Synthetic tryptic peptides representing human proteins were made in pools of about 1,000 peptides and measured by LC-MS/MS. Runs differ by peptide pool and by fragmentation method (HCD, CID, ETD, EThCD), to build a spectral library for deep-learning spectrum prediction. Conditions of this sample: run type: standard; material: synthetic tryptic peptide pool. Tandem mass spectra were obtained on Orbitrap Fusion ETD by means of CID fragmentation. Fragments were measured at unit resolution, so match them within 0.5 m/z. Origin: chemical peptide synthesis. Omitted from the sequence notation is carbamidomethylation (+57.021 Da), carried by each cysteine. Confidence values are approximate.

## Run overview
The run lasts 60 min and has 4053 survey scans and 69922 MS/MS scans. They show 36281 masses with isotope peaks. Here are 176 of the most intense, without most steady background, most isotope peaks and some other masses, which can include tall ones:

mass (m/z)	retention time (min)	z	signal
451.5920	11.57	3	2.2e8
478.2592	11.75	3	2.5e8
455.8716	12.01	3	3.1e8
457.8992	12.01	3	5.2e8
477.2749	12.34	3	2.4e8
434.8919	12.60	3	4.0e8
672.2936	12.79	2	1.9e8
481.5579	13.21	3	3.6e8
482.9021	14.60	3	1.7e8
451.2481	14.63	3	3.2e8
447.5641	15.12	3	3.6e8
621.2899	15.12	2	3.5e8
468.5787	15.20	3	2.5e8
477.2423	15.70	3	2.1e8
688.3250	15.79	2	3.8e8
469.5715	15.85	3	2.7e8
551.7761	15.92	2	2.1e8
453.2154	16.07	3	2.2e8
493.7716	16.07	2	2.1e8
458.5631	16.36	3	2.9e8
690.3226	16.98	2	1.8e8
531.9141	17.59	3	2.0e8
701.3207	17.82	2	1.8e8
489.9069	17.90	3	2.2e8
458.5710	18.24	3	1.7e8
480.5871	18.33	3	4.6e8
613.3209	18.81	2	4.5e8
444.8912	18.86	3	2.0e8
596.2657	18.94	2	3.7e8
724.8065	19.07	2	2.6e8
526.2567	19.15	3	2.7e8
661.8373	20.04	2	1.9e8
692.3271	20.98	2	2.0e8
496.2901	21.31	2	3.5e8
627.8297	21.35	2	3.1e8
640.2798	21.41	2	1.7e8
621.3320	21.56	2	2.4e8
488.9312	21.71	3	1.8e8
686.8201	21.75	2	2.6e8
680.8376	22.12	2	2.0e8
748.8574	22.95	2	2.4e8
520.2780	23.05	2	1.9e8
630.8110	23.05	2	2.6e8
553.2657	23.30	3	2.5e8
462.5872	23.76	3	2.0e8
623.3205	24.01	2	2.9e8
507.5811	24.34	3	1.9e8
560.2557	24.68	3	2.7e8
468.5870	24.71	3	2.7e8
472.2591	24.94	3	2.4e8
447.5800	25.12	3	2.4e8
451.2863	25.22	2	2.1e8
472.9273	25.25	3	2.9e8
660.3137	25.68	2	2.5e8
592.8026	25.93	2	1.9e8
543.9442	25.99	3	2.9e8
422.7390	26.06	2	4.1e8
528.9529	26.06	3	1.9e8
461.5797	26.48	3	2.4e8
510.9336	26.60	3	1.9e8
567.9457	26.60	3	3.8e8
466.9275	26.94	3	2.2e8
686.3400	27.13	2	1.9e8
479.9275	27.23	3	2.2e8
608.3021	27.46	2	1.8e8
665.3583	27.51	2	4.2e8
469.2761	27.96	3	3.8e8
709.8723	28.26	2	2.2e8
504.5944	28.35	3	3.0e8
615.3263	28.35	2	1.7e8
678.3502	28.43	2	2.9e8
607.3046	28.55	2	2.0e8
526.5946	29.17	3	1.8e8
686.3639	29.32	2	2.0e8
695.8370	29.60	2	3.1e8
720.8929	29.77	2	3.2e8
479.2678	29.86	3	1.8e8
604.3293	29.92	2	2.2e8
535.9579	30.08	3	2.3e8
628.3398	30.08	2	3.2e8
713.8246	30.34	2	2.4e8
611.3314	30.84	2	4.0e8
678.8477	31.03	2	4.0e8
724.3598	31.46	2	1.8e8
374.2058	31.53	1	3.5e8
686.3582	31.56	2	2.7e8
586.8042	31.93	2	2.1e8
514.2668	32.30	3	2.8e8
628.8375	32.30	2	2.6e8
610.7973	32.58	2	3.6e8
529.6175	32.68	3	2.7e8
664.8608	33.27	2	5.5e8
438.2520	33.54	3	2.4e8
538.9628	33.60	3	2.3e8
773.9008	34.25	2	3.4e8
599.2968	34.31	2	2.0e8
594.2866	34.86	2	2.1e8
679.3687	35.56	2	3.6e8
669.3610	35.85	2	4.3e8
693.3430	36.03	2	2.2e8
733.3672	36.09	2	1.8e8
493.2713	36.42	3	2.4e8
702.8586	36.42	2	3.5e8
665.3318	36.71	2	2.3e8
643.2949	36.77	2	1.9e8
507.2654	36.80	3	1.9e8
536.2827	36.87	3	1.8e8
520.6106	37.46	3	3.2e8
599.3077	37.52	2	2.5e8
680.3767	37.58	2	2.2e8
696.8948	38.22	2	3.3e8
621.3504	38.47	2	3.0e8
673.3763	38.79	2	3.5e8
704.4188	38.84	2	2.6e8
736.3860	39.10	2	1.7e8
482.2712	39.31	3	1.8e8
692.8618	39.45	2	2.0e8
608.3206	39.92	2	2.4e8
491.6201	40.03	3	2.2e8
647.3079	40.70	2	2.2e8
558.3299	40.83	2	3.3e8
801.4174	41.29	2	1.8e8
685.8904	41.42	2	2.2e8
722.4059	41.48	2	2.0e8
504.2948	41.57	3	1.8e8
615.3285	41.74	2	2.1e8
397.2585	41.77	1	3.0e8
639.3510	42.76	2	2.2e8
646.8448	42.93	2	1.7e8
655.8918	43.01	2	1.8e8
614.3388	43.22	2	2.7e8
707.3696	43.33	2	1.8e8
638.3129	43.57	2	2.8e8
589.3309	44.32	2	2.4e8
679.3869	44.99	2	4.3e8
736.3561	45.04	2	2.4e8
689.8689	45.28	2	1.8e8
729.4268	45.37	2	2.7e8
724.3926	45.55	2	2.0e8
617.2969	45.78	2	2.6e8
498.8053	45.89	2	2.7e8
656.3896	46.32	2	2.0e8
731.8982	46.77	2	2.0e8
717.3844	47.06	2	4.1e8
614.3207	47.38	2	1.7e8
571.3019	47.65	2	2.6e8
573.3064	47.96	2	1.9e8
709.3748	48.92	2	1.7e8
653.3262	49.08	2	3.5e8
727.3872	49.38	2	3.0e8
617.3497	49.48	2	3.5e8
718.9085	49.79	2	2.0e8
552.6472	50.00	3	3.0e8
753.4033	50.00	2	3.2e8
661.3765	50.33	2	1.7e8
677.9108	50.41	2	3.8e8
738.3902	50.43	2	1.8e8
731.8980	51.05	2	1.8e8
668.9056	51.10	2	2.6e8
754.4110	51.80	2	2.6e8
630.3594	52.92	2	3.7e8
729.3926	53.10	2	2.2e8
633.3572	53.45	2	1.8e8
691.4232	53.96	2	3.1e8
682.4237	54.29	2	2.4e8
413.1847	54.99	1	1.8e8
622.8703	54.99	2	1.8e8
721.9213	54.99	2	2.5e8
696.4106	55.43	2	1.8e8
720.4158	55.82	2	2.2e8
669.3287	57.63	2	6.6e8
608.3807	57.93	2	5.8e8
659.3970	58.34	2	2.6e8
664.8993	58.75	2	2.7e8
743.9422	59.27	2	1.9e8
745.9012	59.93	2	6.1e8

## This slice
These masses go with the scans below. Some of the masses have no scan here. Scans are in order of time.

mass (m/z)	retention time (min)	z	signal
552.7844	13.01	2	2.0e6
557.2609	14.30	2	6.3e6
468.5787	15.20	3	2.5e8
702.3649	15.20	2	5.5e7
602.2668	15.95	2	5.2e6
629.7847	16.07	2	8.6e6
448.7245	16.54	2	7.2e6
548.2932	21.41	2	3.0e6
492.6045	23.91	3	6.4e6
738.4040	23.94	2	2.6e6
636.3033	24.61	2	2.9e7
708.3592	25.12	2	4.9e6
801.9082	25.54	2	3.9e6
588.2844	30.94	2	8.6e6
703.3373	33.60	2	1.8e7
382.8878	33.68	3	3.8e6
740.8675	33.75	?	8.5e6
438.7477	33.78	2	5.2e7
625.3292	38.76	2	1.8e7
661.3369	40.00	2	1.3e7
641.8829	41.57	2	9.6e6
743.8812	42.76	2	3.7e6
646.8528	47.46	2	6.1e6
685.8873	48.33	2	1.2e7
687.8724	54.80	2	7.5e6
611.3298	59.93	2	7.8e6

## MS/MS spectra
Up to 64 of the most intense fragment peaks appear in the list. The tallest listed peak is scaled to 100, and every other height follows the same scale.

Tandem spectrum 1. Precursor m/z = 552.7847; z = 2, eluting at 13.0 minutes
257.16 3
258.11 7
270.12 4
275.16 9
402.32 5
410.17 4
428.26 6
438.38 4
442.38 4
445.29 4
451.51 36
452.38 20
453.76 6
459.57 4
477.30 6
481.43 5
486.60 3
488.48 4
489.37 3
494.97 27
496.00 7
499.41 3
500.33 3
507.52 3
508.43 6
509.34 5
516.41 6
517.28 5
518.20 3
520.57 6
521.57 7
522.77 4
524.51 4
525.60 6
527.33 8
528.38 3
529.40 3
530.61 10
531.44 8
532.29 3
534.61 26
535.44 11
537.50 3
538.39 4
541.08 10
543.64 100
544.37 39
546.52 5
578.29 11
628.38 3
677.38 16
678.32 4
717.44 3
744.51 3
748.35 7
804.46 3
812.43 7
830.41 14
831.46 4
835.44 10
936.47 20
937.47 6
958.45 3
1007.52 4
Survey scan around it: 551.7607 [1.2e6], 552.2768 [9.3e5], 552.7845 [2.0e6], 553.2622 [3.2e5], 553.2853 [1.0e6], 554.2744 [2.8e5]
Peak labels: [(275.16, "y2"), (477.30, "y4"), (578.29, "y5"), (677.38, "y6"), (748.35, "y7"), (835.44, "y8"), (936.47, "y9"), (1007.52, "y10"), (270.12, "b3"), (428.26, "b5"), (527.33, "b6"), (628.38, "b7"), (830.41, "b9"), (958.45, "b10"), (257.16, "y2-H2O"), (258.11, "y2-NH3"), (410.17, "b5-H2O"), (812.43, "b9-H2O"), (543.64, "prec-H2O 2+"), (528.38, "b6 iso1"), (678.32, "y6 iso1"), (831.46, "b9 iso1"), (937.47, "y9 iso1")]
Leading candidate: PATSAVTSDQK
Chance of being right: 0.99
Also possible: -

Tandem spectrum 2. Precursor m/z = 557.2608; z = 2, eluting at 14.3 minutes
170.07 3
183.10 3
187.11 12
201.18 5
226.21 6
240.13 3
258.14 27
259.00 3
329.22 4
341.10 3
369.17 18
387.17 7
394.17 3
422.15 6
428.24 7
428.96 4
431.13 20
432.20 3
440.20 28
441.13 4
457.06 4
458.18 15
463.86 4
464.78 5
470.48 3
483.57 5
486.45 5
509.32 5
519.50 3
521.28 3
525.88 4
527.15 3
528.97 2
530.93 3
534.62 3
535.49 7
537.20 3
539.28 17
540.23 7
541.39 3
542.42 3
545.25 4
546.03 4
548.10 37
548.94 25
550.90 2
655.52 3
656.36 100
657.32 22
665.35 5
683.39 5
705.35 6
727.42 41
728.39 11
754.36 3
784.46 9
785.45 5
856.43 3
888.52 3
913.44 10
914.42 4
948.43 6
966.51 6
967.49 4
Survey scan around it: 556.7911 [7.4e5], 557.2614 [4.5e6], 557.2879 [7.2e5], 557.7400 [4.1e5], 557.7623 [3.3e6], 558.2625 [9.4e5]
Peak labels: [(431.13, "y4"), (656.36, "y6"), (727.42, "y7"), (856.43, "y8"), (913.44, "y9"), (201.18, "b2"), (258.14, "b3"), (387.17, "b4"), (458.18, "b5"), (683.39, "b7"), (183.10, "b2-H2O"), (240.13, "b3-H2O"), (369.17, "b4-H2O"), (440.20, "b5-H2O"), (537.20, "b6-H2O"), (665.35, "b7-H2O"), (948.43, "b10-H2O"), (548.10, "prec-H2O 2+"), (432.20, "y4 iso1"), (441.13, "b5-H2O iso1"), (657.32, "y6 iso1"), (728.39, "y7 iso1"), (914.42, "y9 iso1")]
Leading candidate: EAGEAPKPGEE
Chance of being right: 0.99
Also possible: -

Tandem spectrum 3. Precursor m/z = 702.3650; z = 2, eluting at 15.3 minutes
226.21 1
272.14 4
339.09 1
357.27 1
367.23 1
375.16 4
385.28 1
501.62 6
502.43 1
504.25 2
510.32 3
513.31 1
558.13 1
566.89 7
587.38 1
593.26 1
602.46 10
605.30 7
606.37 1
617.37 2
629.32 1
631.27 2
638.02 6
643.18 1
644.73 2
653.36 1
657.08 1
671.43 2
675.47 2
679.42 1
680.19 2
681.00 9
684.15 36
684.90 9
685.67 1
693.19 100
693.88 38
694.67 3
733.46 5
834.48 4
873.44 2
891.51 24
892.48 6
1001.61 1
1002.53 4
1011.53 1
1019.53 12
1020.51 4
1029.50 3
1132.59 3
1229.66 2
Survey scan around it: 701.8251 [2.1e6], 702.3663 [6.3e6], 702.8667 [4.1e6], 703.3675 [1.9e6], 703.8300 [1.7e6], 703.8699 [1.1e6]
Peak labels: [(375.16, "y3"), (504.25, "y4"), (605.30, "y5"), (733.46, "y6"), (834.48, "y7"), (891.51, "y8"), (1019.53, "y9"), (510.32, "y9 2+"), (1132.59, "y10"), (566.89, "y10 2+"), (602.46, "y11 2+"), (638.02, "y12 2+"), (272.14, "b3"), (513.31, "b5"), (1029.50, "b10"), (1229.66, "b12"), (1002.53, "y9-NH3"), (653.36, "b7-H2O"), (1011.53, "b10-H2O"), (693.19, "prec-H2O 2+"), (606.37, "y5 iso1"), (892.48, "y8 iso1"), (1020.51, "y9 iso1")]
Leading candidate: EAALQGTKTEAER
Chance of being right: 0.99
Also possible: -

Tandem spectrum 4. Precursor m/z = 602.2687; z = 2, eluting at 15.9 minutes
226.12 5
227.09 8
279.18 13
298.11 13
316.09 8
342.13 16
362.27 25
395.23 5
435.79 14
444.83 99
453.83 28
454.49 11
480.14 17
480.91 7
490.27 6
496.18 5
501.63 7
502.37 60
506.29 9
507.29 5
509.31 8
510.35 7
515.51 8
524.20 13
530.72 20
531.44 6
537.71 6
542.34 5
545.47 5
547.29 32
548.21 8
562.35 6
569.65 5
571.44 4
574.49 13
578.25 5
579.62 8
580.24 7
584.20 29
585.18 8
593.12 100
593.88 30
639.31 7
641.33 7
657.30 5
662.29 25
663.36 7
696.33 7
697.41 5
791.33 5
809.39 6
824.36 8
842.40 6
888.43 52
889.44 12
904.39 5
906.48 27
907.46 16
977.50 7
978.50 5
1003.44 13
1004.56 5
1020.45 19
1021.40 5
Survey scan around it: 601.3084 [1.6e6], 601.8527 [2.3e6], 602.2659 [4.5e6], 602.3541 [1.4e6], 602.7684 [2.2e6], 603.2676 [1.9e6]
Peak labels: [(362.27, "y3"), (490.27, "y4"), (547.29, "y5"), (662.29, "y6"), (791.33, "y7"), (888.43, "y8"), (444.83, "y8 2+"), (1003.44, "y9"), (502.37, "y9 2+"), (537.71, "y10 2+"), (316.09, "b3"), (542.34, "b5"), (657.30, "b6"), (842.40, "b8"), (435.79, "y8-H2O 2+"), (298.11, "b3-H2O"), (395.23, "b4-H2O"), (524.20, "b5-H2O"), (639.31, "b6-H2O"), (696.33, "b7-H2O"), (824.36, "b8-H2O"), (1020.45, "b10-H2O"), (593.12, "prec-H2O 2+"), (548.21, "y5 iso1"), (663.36, "y6 iso1"), (889.44, "y8 iso1"), (1004.56, "y9 iso1")]
Leading candidate: EADPEDGKPVM(ox)
Chance of being right: 0.99
Also possible: -

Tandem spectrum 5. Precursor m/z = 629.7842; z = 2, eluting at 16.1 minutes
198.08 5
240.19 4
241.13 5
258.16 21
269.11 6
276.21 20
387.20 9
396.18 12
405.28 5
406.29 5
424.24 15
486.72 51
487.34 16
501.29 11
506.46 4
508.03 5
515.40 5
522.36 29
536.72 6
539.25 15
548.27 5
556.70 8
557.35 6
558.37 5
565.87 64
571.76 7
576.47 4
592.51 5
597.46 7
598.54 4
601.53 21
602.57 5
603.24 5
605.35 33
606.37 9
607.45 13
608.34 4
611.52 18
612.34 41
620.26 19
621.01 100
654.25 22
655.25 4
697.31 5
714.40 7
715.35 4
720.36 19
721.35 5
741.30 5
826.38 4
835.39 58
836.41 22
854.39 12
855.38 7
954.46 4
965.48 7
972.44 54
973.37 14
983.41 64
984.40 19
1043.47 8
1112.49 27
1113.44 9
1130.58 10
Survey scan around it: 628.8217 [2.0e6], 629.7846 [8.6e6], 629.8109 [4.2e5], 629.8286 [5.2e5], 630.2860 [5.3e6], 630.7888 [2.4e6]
Peak labels: [(276.21, "y2"), (405.28, "y3"), (605.35, "y5"), (720.36, "y6"), (835.39, "y7"), (972.44, "y8"), (486.72, "y8 2+"), (1043.47, "y9"), (522.36, "y9 2+"), (1130.58, "y10"), (565.87, "y10 2+"), (601.53, "y11 2+"), (424.24, "b5"), (539.25, "b6"), (654.25, "b7"), (741.30, "b8"), (854.39, "b9"), (983.41, "b10"), (1112.49, "b11"), (258.16, "y2-H2O"), (387.20, "y3-H2O"), (501.29, "y4-NH3"), (954.46, "y8-H2O"), (198.08, "b3-H2O"), (269.11, "b4-H2O"), (406.29, "b5-H2O"), (965.48, "b10-H2O"), (396.18, "a5"), (826.38, "a9"), (556.70, "b11 2+ or y10-H2O 2+"), (621.01, "prec-H2O 2+"), (606.37, "y5 iso1"), (655.25, "b7 iso1"), (721.35, "y6 iso1"), (855.38, "b9 iso1"), (973.37, "y8 iso1"), (984.40, "b10 iso1"), (1113.44, "b11 iso1")]
Leading candidate: GASAHDDSLEEK
Chance of being right: 0.99
Also possible: -

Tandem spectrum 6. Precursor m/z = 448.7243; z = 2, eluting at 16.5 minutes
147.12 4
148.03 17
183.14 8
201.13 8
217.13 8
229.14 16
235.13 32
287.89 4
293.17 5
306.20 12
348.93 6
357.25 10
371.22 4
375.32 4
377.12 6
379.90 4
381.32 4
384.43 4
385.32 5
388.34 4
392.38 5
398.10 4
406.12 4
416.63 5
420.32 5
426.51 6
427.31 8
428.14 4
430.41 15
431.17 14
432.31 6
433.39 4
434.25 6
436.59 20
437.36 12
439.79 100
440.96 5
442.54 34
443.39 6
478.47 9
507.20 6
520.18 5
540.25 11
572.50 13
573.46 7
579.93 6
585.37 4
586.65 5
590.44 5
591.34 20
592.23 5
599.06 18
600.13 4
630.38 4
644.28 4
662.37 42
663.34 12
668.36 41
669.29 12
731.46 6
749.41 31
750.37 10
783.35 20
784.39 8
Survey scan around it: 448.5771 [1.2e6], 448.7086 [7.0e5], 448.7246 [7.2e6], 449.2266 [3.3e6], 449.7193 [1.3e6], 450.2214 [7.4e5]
Peak labels: [(148.03, "y1"), (235.13, "y2"), (306.20, "y3"), (377.12, "y4"), (540.25, "y5"), (668.36, "y6"), (783.35, "y7"), (229.14, "b2"), (357.25, "b3"), (591.34, "b5"), (662.37, "b6"), (749.41, "b7"), (217.13, "y2-H2O"), (644.28, "b6-H2O"), (731.46, "b7-H2O"), (201.13, "a2"), (439.79, "prec-H2O 2+"), (592.23, "b5 iso1"), (663.34, "b6 iso1"), (669.29, "y6 iso1"), (750.37, "b7 iso1"), (784.39, "y7 iso1")]
Leading candidate: LDKYAASE
Chance of being right: 0.99
Also possible: -

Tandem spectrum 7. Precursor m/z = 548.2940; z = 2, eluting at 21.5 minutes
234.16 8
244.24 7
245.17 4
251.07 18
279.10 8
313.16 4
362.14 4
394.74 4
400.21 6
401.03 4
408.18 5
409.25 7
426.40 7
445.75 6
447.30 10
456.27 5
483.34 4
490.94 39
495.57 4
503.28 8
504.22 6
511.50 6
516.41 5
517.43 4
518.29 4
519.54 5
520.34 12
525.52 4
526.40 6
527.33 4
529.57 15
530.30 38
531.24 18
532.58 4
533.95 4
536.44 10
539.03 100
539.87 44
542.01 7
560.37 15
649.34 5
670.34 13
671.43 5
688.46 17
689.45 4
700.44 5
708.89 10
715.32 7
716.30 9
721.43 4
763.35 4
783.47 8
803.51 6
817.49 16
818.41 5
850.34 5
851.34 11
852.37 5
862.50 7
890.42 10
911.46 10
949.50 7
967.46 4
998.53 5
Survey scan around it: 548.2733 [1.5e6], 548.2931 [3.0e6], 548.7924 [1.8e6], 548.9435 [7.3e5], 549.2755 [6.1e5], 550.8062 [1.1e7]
Peak labels: [(234.16, "y2"), (447.30, "y4"), (560.37, "y5"), (688.46, "y6"), (817.49, "y7"), (409.25, "y7 2+"), (490.94, "y8 2+"), (279.10, "b2"), (408.18, "b3"), (649.34, "b5"), (763.35, "b6"), (862.50, "b7"), (949.50, "b8"), (251.07, "a2"), (539.03, "prec-H2O 2+"), (689.45, "y6 iso1"), (818.41, "y7 iso1")]
Leading candidate: DYEKLNVSK
Chance of being right: 0.99
Also possible: -

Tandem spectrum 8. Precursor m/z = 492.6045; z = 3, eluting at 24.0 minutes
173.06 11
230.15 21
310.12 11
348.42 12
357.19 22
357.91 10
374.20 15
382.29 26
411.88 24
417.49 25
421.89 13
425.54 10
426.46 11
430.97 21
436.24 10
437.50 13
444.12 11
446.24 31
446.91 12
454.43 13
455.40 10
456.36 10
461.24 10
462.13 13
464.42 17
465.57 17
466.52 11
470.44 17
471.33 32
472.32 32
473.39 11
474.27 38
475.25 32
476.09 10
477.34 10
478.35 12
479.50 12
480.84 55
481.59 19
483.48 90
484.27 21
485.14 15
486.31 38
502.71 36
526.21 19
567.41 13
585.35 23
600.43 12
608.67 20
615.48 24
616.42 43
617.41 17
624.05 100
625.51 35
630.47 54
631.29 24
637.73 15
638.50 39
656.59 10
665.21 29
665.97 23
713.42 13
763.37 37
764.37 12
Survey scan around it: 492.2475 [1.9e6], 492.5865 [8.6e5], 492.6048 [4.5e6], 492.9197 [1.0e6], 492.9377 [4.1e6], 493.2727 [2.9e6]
Peak labels: [(374.20, "y3"), (616.42, "y5"), (763.37, "y6"), (382.29, "y6 2+"), (446.24, "y7 2+"), (502.71, "y8 2+"), (624.05, "y10 2+"), (230.15, "b2"), (585.35, "b5"), (713.42, "b6"), (430.97, "b7 2+"), (357.19, "b6 2+ or y3-NH3"), (567.41, "y9 2+ or b5-H2O"), (617.41, "y5 iso1"), (764.37, "y6 iso1")]
Leading candidate: TKLELQM(ox)NQNIK
Chance of being right: 0.99
Also possible: -

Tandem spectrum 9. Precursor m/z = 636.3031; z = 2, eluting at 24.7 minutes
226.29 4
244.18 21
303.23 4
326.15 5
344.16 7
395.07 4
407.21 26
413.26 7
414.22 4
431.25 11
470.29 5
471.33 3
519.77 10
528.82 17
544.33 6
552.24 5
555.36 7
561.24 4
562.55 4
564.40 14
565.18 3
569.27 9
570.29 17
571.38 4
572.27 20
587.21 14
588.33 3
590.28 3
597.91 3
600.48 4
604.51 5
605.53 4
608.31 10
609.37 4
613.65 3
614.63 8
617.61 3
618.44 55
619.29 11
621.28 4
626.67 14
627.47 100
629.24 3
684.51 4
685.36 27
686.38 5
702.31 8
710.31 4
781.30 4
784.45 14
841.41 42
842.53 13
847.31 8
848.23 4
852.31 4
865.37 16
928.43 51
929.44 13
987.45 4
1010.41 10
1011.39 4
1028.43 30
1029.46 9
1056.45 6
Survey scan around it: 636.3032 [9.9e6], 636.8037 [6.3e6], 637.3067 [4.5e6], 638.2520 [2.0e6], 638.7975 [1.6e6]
Peak labels: [(244.18, "y2"), (407.21, "y3"), (570.29, "y4"), (685.36, "y5"), (784.45, "y6"), (841.41, "y7"), (928.43, "y8"), (1056.45, "y9"), (528.82, "y9 2+"), (564.40, "y10 2+"), (344.16, "b4"), (431.25, "b5"), (587.21, "b7"), (702.31, "b8"), (865.37, "b9"), (1028.43, "b10"), (552.24, "y4-H2O"), (519.77, "y9-H2O 2+"), (326.15, "b4-H2O"), (413.26, "b5-H2O"), (470.29, "b6-H2O"), (569.27, "b7-H2O"), (847.31, "b9-H2O"), (1010.41, "b10-H2O"), (627.47, "prec-H2O 2+"), (571.38, "y4 iso1"), (588.33, "b7 iso1"), (686.38, "y5 iso1"), (842.53, "y7 iso1"), (848.23, "b9-H2O iso1"), (929.44, "y8 iso1"), (1029.46, "b10 iso1")]
Leading candidate: GSAQSGVDYYPK
Chance of being right: 0.99
Also possible: -

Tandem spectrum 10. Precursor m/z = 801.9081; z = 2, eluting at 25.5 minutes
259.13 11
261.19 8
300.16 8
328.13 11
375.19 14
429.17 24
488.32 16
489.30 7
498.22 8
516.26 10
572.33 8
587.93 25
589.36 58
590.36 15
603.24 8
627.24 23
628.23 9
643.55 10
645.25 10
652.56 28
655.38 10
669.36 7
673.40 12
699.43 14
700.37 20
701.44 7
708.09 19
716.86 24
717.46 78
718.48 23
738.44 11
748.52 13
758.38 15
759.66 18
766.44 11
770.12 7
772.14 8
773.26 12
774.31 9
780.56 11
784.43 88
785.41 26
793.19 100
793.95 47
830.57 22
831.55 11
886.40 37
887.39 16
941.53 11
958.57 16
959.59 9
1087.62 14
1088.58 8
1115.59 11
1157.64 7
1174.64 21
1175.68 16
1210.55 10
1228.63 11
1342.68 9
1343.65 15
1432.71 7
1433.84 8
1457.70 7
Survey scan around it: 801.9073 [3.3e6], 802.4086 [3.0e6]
Peak labels: [(261.19, "y2"), (375.19, "y3"), (488.32, "y4"), (589.36, "y5"), (717.46, "y6"), (830.57, "y7"), (958.57, "y8"), (1087.62, "y9"), (1174.64, "y10"), (587.93, "y10 2+"), (652.56, "y11 2+"), (1432.71, "y12"), (716.86, "y12 2+"), (300.16, "b2"), (429.17, "b3"), (516.26, "b4"), (645.25, "b5"), (773.26, "b6"), (886.40, "b7"), (1115.59, "b9"), (1228.63, "b10"), (1342.68, "b11"), (572.33, "y5-NH3"), (699.43, "y6-H2O"), (700.37, "y6-NH3"), (941.53, "y8-NH3"), (1157.64, "y10-NH3"), (643.55, "y11-H2O 2+"), (498.22, "b4-H2O"), (627.24, "b5-H2O"), (1210.55, "b10-H2O"), (793.19, "prec-H2O 2+"), (489.30, "y4 iso1"), (590.36, "y5 iso1"), (701.44, "y6-NH3 iso1"), (718.48, "y6 iso1"), (831.55, "y7 iso1"), (887.39, "b7 iso1"), (959.59, "y8 iso1"), (1088.58, "y9 iso1"), (1175.68, "y10 iso1"), (1433.84, "y12 iso1")]
Leading candidate: (ac)-QEESEQIKTLNNK
Chance of being right: 0.90
Also possible: -

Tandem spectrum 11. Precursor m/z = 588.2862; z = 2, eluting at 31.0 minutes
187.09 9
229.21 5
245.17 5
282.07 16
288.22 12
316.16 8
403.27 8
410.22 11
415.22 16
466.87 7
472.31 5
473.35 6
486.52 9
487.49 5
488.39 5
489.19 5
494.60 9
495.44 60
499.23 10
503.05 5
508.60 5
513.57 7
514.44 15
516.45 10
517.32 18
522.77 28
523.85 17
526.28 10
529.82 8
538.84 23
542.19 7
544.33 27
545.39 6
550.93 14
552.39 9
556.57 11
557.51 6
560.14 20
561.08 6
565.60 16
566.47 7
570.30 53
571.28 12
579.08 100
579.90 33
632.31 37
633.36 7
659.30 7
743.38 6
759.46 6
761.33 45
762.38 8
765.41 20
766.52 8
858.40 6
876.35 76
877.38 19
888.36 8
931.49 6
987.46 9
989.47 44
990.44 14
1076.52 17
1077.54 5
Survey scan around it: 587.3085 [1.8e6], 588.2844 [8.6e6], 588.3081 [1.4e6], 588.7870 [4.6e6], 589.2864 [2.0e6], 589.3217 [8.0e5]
Peak labels: [(288.22, "y2"), (403.27, "y3"), (517.32, "y4"), (632.31, "y5"), (761.33, "y6"), (876.35, "y7"), (989.47, "y8"), (495.44, "y8 2+"), (1076.52, "y9"), (538.84, "y9 2+"), (187.09, "b2"), (415.22, "b4"), (544.33, "b5"), (659.30, "b6"), (888.36, "b8"), (522.77, "b9 2+"), (499.23, "y4-H2O"), (743.38, "y6-H2O"), (858.40, "y7-H2O"), (526.28, "b5-H2O"), (579.08, "prec-H2O 2+"), (545.39, "b5 iso1"), (633.36, "y5 iso1"), (762.38, "y6 iso1"), (877.38, "y7 iso1"), (990.44, "y8 iso1"), (1077.54, "y9 iso1")]
Leading candidate: VSLDEDNDRL
Chance of being right: 0.99
Also possible: -

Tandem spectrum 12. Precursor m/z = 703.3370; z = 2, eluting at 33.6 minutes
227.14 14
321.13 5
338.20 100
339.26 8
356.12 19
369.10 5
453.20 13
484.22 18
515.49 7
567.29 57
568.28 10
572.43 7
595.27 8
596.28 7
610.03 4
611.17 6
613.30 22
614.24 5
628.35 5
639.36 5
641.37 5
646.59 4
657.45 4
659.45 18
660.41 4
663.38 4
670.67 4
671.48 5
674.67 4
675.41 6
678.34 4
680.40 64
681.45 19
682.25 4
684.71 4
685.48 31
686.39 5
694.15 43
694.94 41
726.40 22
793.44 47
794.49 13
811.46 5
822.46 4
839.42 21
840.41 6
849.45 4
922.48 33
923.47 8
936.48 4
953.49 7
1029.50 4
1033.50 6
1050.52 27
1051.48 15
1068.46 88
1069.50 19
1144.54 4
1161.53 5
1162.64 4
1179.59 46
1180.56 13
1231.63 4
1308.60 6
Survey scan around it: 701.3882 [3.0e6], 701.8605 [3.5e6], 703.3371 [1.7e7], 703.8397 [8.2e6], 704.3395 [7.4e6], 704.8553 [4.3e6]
Peak labels: [(338.20, "y2"), (453.20, "y3"), (567.29, "y4"), (680.40, "y5"), (793.44, "y6"), (922.48, "y7"), (1050.52, "y8"), (1179.59, "y9"), (1308.60, "y10"), (227.14, "b2"), (356.12, "b3"), (484.22, "b4"), (613.30, "b5"), (726.40, "b6"), (839.42, "b7"), (953.49, "b8"), (1068.46, "b9"), (1231.63, "b10"), (321.13, "y2-NH3"), (663.38, "y5-NH3"), (1033.50, "y8-NH3"), (1161.53, "y9-H2O"), (595.27, "b5-H2O"), (822.46, "b7-NH3"), (936.48, "b8-NH3"), (811.46, "a7"), (694.15, "prec-H2O 2+"), (568.28, "y4 iso1"), (614.24, "b5 iso1"), (681.45, "y5 iso1"), (794.49, "y6 iso1"), (840.41, "b7 iso1"), (923.47, "y7 iso1"), (1069.50, "b9 iso1"), (1180.56, "y9 iso1")]
Leading candidate: PEEQELLNDYR
Chance of being right: 0.99
Also possible: -

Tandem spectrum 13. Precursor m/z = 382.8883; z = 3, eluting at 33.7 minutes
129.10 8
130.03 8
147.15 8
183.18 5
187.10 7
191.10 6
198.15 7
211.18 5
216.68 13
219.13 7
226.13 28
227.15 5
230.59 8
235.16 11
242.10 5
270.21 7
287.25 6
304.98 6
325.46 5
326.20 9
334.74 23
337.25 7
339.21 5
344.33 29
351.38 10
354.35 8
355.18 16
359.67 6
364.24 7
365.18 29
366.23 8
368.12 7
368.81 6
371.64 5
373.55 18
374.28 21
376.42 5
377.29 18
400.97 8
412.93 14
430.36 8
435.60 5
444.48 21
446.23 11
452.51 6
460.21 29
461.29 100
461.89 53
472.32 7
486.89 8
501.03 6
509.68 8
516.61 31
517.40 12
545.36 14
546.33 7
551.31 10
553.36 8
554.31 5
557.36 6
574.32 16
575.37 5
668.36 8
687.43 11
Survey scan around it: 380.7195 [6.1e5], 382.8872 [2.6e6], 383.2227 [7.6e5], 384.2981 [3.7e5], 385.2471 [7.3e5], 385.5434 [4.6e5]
Peak labels: [(147.15, "y1"), (446.23, "y3"), (574.32, "y4"), (687.43, "y5"), (344.33, "y5 2+"), (412.93, "y6 2+"), (461.29, "y7 2+"), (226.13, "b2"), (460.21, "b4"), (230.59, "b4 2+"), (287.25, "b5 2+"), (351.38, "b6 2+"), (444.48, "b7 2+"), (129.10, "y1-H2O"), (198.15, "a2"), (575.37, "y4 iso1")]
Leading candidate: PQPHIQWLK
Chance of being right: 0.99
Also possible: -

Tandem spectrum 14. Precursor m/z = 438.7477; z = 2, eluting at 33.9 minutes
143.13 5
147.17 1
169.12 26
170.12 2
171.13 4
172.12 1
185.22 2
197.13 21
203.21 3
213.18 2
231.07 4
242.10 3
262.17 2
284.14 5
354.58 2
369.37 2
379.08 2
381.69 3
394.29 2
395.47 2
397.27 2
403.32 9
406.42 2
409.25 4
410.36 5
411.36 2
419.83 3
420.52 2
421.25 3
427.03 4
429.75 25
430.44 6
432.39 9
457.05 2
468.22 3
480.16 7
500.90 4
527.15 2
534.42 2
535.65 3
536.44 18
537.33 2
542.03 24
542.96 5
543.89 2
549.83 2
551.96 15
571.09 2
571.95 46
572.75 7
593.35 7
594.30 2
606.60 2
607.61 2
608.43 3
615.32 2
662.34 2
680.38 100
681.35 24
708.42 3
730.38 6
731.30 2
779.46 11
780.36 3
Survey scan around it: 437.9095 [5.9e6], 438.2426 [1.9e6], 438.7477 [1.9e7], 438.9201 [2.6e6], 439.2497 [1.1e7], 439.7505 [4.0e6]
Peak labels: [(147.17, "y1"), (262.17, "y2"), (409.25, "y3"), (480.16, "y4"), (593.35, "y5"), (680.38, "y6"), (779.46, "y7"), (197.13, "b2"), (284.14, "b3"), (397.27, "b4"), (468.22, "b5"), (615.32, "b6"), (730.38, "b7"), (169.12, "a2"), (429.75, "prec-H2O 2+"), (594.30, "y5 iso1"), (681.35, "y6 iso1"), (731.30, "b7 iso1"), (780.36, "y7 iso1")]
Leading candidate: PVSLAFDK
Chance of being right: 0.99
Also possible: -

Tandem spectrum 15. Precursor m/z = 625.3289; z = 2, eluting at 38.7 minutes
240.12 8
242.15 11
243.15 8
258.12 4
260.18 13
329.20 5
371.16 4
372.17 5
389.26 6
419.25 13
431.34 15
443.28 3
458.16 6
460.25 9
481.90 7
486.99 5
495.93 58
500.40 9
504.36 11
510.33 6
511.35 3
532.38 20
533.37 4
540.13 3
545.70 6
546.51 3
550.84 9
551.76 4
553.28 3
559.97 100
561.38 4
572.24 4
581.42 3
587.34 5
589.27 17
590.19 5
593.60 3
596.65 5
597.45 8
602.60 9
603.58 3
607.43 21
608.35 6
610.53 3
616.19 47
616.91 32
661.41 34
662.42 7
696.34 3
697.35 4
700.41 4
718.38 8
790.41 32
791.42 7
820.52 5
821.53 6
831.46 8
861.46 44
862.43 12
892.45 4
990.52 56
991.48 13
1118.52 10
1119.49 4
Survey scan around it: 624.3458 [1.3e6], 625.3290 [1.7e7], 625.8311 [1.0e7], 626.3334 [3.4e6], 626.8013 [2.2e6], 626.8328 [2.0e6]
Peak labels: [(260.18, "y2"), (389.26, "y3"), (460.25, "y4"), (589.27, "y5"), (718.38, "y6"), (831.46, "y7"), (419.25, "b3"), (532.38, "b4"), (661.41, "b5"), (790.41, "b6"), (861.46, "b7"), (431.34, "b7 2+"), (990.52, "b8"), (495.93, "b8 2+"), (1118.52, "b9"), (559.97, "b9 2+"), (242.15, "y2-H2O"), (371.16, "y3-H2O"), (372.17, "y3-NH3"), (443.28, "y4-NH3"), (572.24, "y5-NH3"), (700.41, "y6-H2O"), (504.36, "a4"), (616.19, "prec-H2O 2+"), (533.37, "b4 iso1"), (590.19, "y5 iso1"), (662.42, "b5 iso1"), (791.42, "b6 iso1"), (862.43, "b7 iso1"), (991.48, "b8 iso1"), (1119.49, "b9 iso1")]
Leading candidate: RYVLEEAEQL
Chance of being right: 0.99
Also possible: -

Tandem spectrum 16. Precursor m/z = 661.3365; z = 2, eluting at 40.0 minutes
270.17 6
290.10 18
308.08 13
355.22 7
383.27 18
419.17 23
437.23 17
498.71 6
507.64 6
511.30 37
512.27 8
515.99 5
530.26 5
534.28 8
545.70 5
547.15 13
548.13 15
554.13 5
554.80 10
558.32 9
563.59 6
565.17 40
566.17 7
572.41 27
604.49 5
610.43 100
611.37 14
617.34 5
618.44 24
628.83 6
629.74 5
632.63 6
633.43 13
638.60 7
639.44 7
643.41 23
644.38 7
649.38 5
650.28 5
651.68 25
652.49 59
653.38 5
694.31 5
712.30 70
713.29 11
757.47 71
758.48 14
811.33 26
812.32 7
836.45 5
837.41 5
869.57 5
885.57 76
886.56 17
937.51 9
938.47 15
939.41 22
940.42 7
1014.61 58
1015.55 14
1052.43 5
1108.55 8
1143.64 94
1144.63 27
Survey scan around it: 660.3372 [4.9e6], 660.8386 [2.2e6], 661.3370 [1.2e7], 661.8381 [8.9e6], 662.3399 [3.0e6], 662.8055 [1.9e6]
Peak labels: [(308.08, "y2"), (437.23, "y3"), (565.17, "y4"), (712.30, "y5"), (811.33, "y6"), (939.41, "y7"), (1052.43, "y8"), (270.17, "b2"), (383.27, "b3"), (511.30, "b4"), (610.43, "b5"), (757.47, "b6"), (885.57, "b7"), (1014.61, "b8"), (1143.64, "b9"), (572.41, "b9 2+"), (290.10, "y2-H2O"), (419.17, "y3-H2O"), (547.15, "y4-H2O"), (548.13, "y4-NH3"), (694.31, "y5-H2O"), (355.22, "a3"), (652.49, "prec-H2O 2+"), (512.27, "b4 iso1"), (566.17, "y4 iso1"), (611.37, "b5 iso1"), (713.29, "y5 iso1"), (758.48, "b6 iso1"), (812.32, "y6 iso1"), (886.56, "b7 iso1"), (940.42, "y7 iso1"), (1015.55, "b8 iso1"), (1144.63, "b9 iso1")]
Leading candidate: RLLQVFQEEC
Chance of being right: 0.99
Also possible: -

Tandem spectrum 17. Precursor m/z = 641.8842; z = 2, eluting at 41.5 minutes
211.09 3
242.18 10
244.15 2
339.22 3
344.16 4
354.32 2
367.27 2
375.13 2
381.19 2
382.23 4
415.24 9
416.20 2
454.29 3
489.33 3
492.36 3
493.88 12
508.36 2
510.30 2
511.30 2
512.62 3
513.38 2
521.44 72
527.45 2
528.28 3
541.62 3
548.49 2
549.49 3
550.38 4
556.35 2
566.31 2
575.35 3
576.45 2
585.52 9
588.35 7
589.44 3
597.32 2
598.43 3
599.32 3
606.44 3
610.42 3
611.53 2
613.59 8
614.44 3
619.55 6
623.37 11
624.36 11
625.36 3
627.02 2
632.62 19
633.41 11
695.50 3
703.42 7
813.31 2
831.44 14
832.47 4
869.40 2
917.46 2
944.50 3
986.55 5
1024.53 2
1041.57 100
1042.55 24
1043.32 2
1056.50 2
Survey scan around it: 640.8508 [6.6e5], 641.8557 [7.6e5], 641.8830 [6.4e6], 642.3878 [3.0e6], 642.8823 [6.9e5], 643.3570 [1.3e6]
Peak labels: [(489.33, "y4"), (588.35, "y5"), (703.42, "y6"), (831.44, "y7"), (944.50, "y8"), (1041.57, "y9"), (521.44, "y9 2+"), (585.52, "y10 2+"), (242.18, "b2"), (339.22, "b3"), (695.50, "b6"), (1024.53, "y9-NH3"), (632.62, "prec-H2O 2+"), (589.44, "y5 iso1"), (832.47, "y7 iso1"), (1042.55, "y9 iso1")]
Leading candidate: LKPIQDVNSLR
Chance of being right: 0.99
Also possible: -

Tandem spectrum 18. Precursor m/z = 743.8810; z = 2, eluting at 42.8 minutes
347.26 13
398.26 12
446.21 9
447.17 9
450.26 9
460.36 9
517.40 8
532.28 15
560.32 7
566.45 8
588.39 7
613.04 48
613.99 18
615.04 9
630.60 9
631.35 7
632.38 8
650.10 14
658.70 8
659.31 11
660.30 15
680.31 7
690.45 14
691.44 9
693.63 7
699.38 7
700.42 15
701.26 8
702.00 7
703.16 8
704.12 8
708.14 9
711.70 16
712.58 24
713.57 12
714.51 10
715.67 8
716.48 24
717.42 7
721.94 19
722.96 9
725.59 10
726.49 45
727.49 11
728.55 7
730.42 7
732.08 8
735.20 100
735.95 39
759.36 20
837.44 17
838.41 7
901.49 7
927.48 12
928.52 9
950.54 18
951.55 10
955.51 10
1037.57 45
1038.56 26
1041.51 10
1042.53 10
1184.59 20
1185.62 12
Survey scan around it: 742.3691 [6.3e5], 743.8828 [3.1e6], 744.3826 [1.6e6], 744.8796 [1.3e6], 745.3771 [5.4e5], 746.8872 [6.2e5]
Peak labels: [(347.26, "y3"), (460.36, "y4"), (690.45, "y6"), (837.44, "y7"), (950.54, "y8"), (1037.57, "y9"), (1184.59, "y10"), (693.63, "y12 2+"), (450.26, "b4"), (632.38, "b6-H2O"), (735.20, "prec-H2O 2+"), (838.41, "y7 iso1"), (951.55, "y8 iso1"), (1038.56, "y9 iso1"), (1185.62, "y10 iso1")]
Leading candidate: TSNFSLM(ox)TELSIK
Chance of being right: 0.99
Also possible: -

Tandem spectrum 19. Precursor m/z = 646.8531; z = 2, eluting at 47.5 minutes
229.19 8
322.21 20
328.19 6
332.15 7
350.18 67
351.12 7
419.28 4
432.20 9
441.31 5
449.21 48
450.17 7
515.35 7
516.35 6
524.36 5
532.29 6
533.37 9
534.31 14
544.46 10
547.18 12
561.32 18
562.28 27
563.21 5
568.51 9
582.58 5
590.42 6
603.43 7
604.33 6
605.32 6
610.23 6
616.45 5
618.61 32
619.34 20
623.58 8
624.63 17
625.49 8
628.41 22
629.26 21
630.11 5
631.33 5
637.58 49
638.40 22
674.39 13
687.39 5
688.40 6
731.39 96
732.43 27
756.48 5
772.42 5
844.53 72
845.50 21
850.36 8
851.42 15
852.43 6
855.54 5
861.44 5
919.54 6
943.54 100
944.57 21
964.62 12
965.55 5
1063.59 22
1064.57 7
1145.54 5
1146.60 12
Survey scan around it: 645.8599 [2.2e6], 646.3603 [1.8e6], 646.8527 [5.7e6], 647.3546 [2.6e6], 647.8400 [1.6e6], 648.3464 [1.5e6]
Peak labels: [(432.20, "y4"), (561.32, "y5"), (674.39, "y6"), (731.39, "y7"), (844.53, "y8"), (943.54, "y9"), (350.18, "b2"), (449.21, "b3"), (562.28, "b4"), (619.34, "b5"), (732.43, "b6"), (861.44, "b7"), (1146.60, "b10"), (229.19, "y2-NH3"), (332.15, "b2-H2O"), (544.46, "b4-H2O"), (322.21, "a2"), (534.31, "a4"), (637.58, "prec-H2O 2+"), (351.12, "b2 iso1"), (450.17, "b3 iso1"), (563.21, "b4 iso1"), (845.50, "y8 iso1"), (944.57, "y9 iso1")]
Leading candidate: YWVIGLEEGVK
Chance of being right: 0.99
Also possible: -

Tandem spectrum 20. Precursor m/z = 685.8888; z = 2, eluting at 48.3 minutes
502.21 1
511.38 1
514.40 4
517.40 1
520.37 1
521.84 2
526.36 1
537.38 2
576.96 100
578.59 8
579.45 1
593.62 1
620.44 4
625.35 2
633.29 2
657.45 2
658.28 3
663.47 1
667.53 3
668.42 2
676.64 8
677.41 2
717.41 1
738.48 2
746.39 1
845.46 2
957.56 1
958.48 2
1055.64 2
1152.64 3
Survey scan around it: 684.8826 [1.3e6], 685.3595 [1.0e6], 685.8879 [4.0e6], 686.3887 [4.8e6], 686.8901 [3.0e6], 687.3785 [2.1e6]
Peak labels: [(633.29, "y5"), (1055.64, "y9"), (1152.64, "y10"), (576.96, "y10 2+"), (625.35, "b6"), (738.48, "b7"), (620.44, "b11 2+"), (676.64, "prec-H2O 2+")]
Leading candidate: FAPPLVIKEDEL
Chance of being right: 0.99
Also possible: -

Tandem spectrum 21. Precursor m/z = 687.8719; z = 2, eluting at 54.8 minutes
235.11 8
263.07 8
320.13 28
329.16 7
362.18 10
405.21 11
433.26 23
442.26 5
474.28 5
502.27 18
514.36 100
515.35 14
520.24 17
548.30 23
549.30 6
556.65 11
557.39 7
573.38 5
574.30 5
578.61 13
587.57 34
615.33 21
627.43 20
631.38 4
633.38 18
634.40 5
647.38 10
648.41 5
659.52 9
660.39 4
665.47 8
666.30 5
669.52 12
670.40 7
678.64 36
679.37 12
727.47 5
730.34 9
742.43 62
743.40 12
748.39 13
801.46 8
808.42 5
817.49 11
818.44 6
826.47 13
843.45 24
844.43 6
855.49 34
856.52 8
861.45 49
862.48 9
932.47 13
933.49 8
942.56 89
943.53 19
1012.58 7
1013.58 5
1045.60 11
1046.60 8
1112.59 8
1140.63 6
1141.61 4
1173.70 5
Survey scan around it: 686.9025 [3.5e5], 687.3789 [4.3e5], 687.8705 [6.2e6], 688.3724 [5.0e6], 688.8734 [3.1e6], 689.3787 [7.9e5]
Peak labels: [(514.36, "y4"), (627.43, "y5"), (742.43, "y6"), (855.49, "y7"), (942.56, "y8"), (1112.59, "y10"), (263.07, "b2"), (320.13, "b3"), (433.26, "b4"), (520.24, "b5"), (633.38, "b6"), (748.39, "b7"), (861.45, "b8"), (502.27, "b5-H2O"), (615.33, "b6-H2O"), (730.34, "b7-H2O"), (843.45, "b8-H2O"), (235.11, "a2"), (405.21, "a4"), (678.64, "prec-H2O 2+"), (515.35, "y4 iso1"), (634.40, "b6 iso1"), (743.40, "y6 iso1"), (844.43, "b8-H2O iso1"), (856.52, "y7 iso1"), (862.48, "b8 iso1"), (943.53, "y8 iso1")]
Leading candidate: DFGLSIDIPLER
Chance of being right: 0.99
Also possible: -

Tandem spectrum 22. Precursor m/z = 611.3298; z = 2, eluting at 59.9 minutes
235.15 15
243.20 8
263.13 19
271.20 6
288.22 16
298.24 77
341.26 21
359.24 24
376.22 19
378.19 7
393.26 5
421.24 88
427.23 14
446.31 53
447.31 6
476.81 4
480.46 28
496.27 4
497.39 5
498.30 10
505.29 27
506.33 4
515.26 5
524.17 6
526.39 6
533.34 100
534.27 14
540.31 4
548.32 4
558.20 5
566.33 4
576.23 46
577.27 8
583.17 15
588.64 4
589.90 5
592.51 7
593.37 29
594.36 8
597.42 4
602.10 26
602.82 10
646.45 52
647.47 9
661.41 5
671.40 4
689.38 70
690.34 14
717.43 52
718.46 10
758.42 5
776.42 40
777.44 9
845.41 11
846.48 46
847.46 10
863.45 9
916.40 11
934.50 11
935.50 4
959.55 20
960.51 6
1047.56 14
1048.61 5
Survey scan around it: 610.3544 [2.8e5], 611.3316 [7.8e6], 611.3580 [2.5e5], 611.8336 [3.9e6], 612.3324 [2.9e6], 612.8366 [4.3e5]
Peak labels: [(288.22, "y2"), (359.24, "y3"), (446.31, "y4"), (533.34, "y5"), (646.45, "y6"), (717.43, "y7"), (846.48, "y8"), (959.55, "y9"), (480.46, "y9 2+"), (263.13, "b2"), (376.22, "b3"), (505.29, "b4"), (576.23, "b5"), (689.38, "b6"), (776.42, "b7"), (863.45, "b8"), (934.50, "b9"), (1047.56, "b10"), (271.20, "y2-NH3"), (341.26, "y3-H2O"), (515.26, "y5-H2O"), (558.20, "b5-H2O"), (671.40, "b6-H2O"), (758.42, "b7-H2O"), (845.41, "b8-H2O"), (916.40, "b9-H2O"), (235.15, "a2"), (548.32, "a5"), (661.41, "a6"), (447.31, "y4 iso1"), (506.33, "b4 iso1"), (534.27, "y5 iso1"), (577.27, "b5 iso1"), (647.47, "y6 iso1"), (690.34, "b6 iso1"), (718.46, "y7 iso1"), (777.44, "b7 iso1"), (847.46, "y8 iso1"), (935.50, "b9 iso1"), (960.51, "y9 iso1"), (1048.61, "b10 iso1")]
Leading candidate: DFLEAISSALR
Chance of being right: 0.99
Also possible: -

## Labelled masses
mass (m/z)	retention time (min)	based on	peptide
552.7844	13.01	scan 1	PATSAVTSDQK
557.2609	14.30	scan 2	EAGEAPKPGEE
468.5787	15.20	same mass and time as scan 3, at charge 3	EAALQGTKTEAER
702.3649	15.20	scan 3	EAALQGTKTEAER
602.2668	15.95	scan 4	EADPEDGKPVM(ox)
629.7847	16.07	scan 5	GASAHDDSLEEK
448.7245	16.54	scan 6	LDKYAASE
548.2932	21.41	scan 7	DYEKLNVSK
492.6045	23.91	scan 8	TKLELQM(ox)NQNIK
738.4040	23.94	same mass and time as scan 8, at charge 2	TKLELQM(ox)NQNIK
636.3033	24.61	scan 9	GSAQSGVDYYPK
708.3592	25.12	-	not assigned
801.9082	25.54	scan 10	(ac)-QEESEQIKTLNNK
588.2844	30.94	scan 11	VSLDEDNDRL
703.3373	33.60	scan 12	PEEQELLNDYR
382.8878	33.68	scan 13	PQPHIQWLK
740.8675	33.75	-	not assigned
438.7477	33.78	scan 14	PVSLAFDK
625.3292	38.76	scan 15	RYVLEEAEQL
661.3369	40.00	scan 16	RLLQVFQEEC
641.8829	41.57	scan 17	LKPIQDVNSLR
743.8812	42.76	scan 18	TSNFSLM(ox)TELSIK
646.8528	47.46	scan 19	YWVIGLEEGVK
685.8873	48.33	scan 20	FAPPLVIKEDEL
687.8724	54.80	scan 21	DFGLSIDIPLER
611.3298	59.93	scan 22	DFLEAISSALR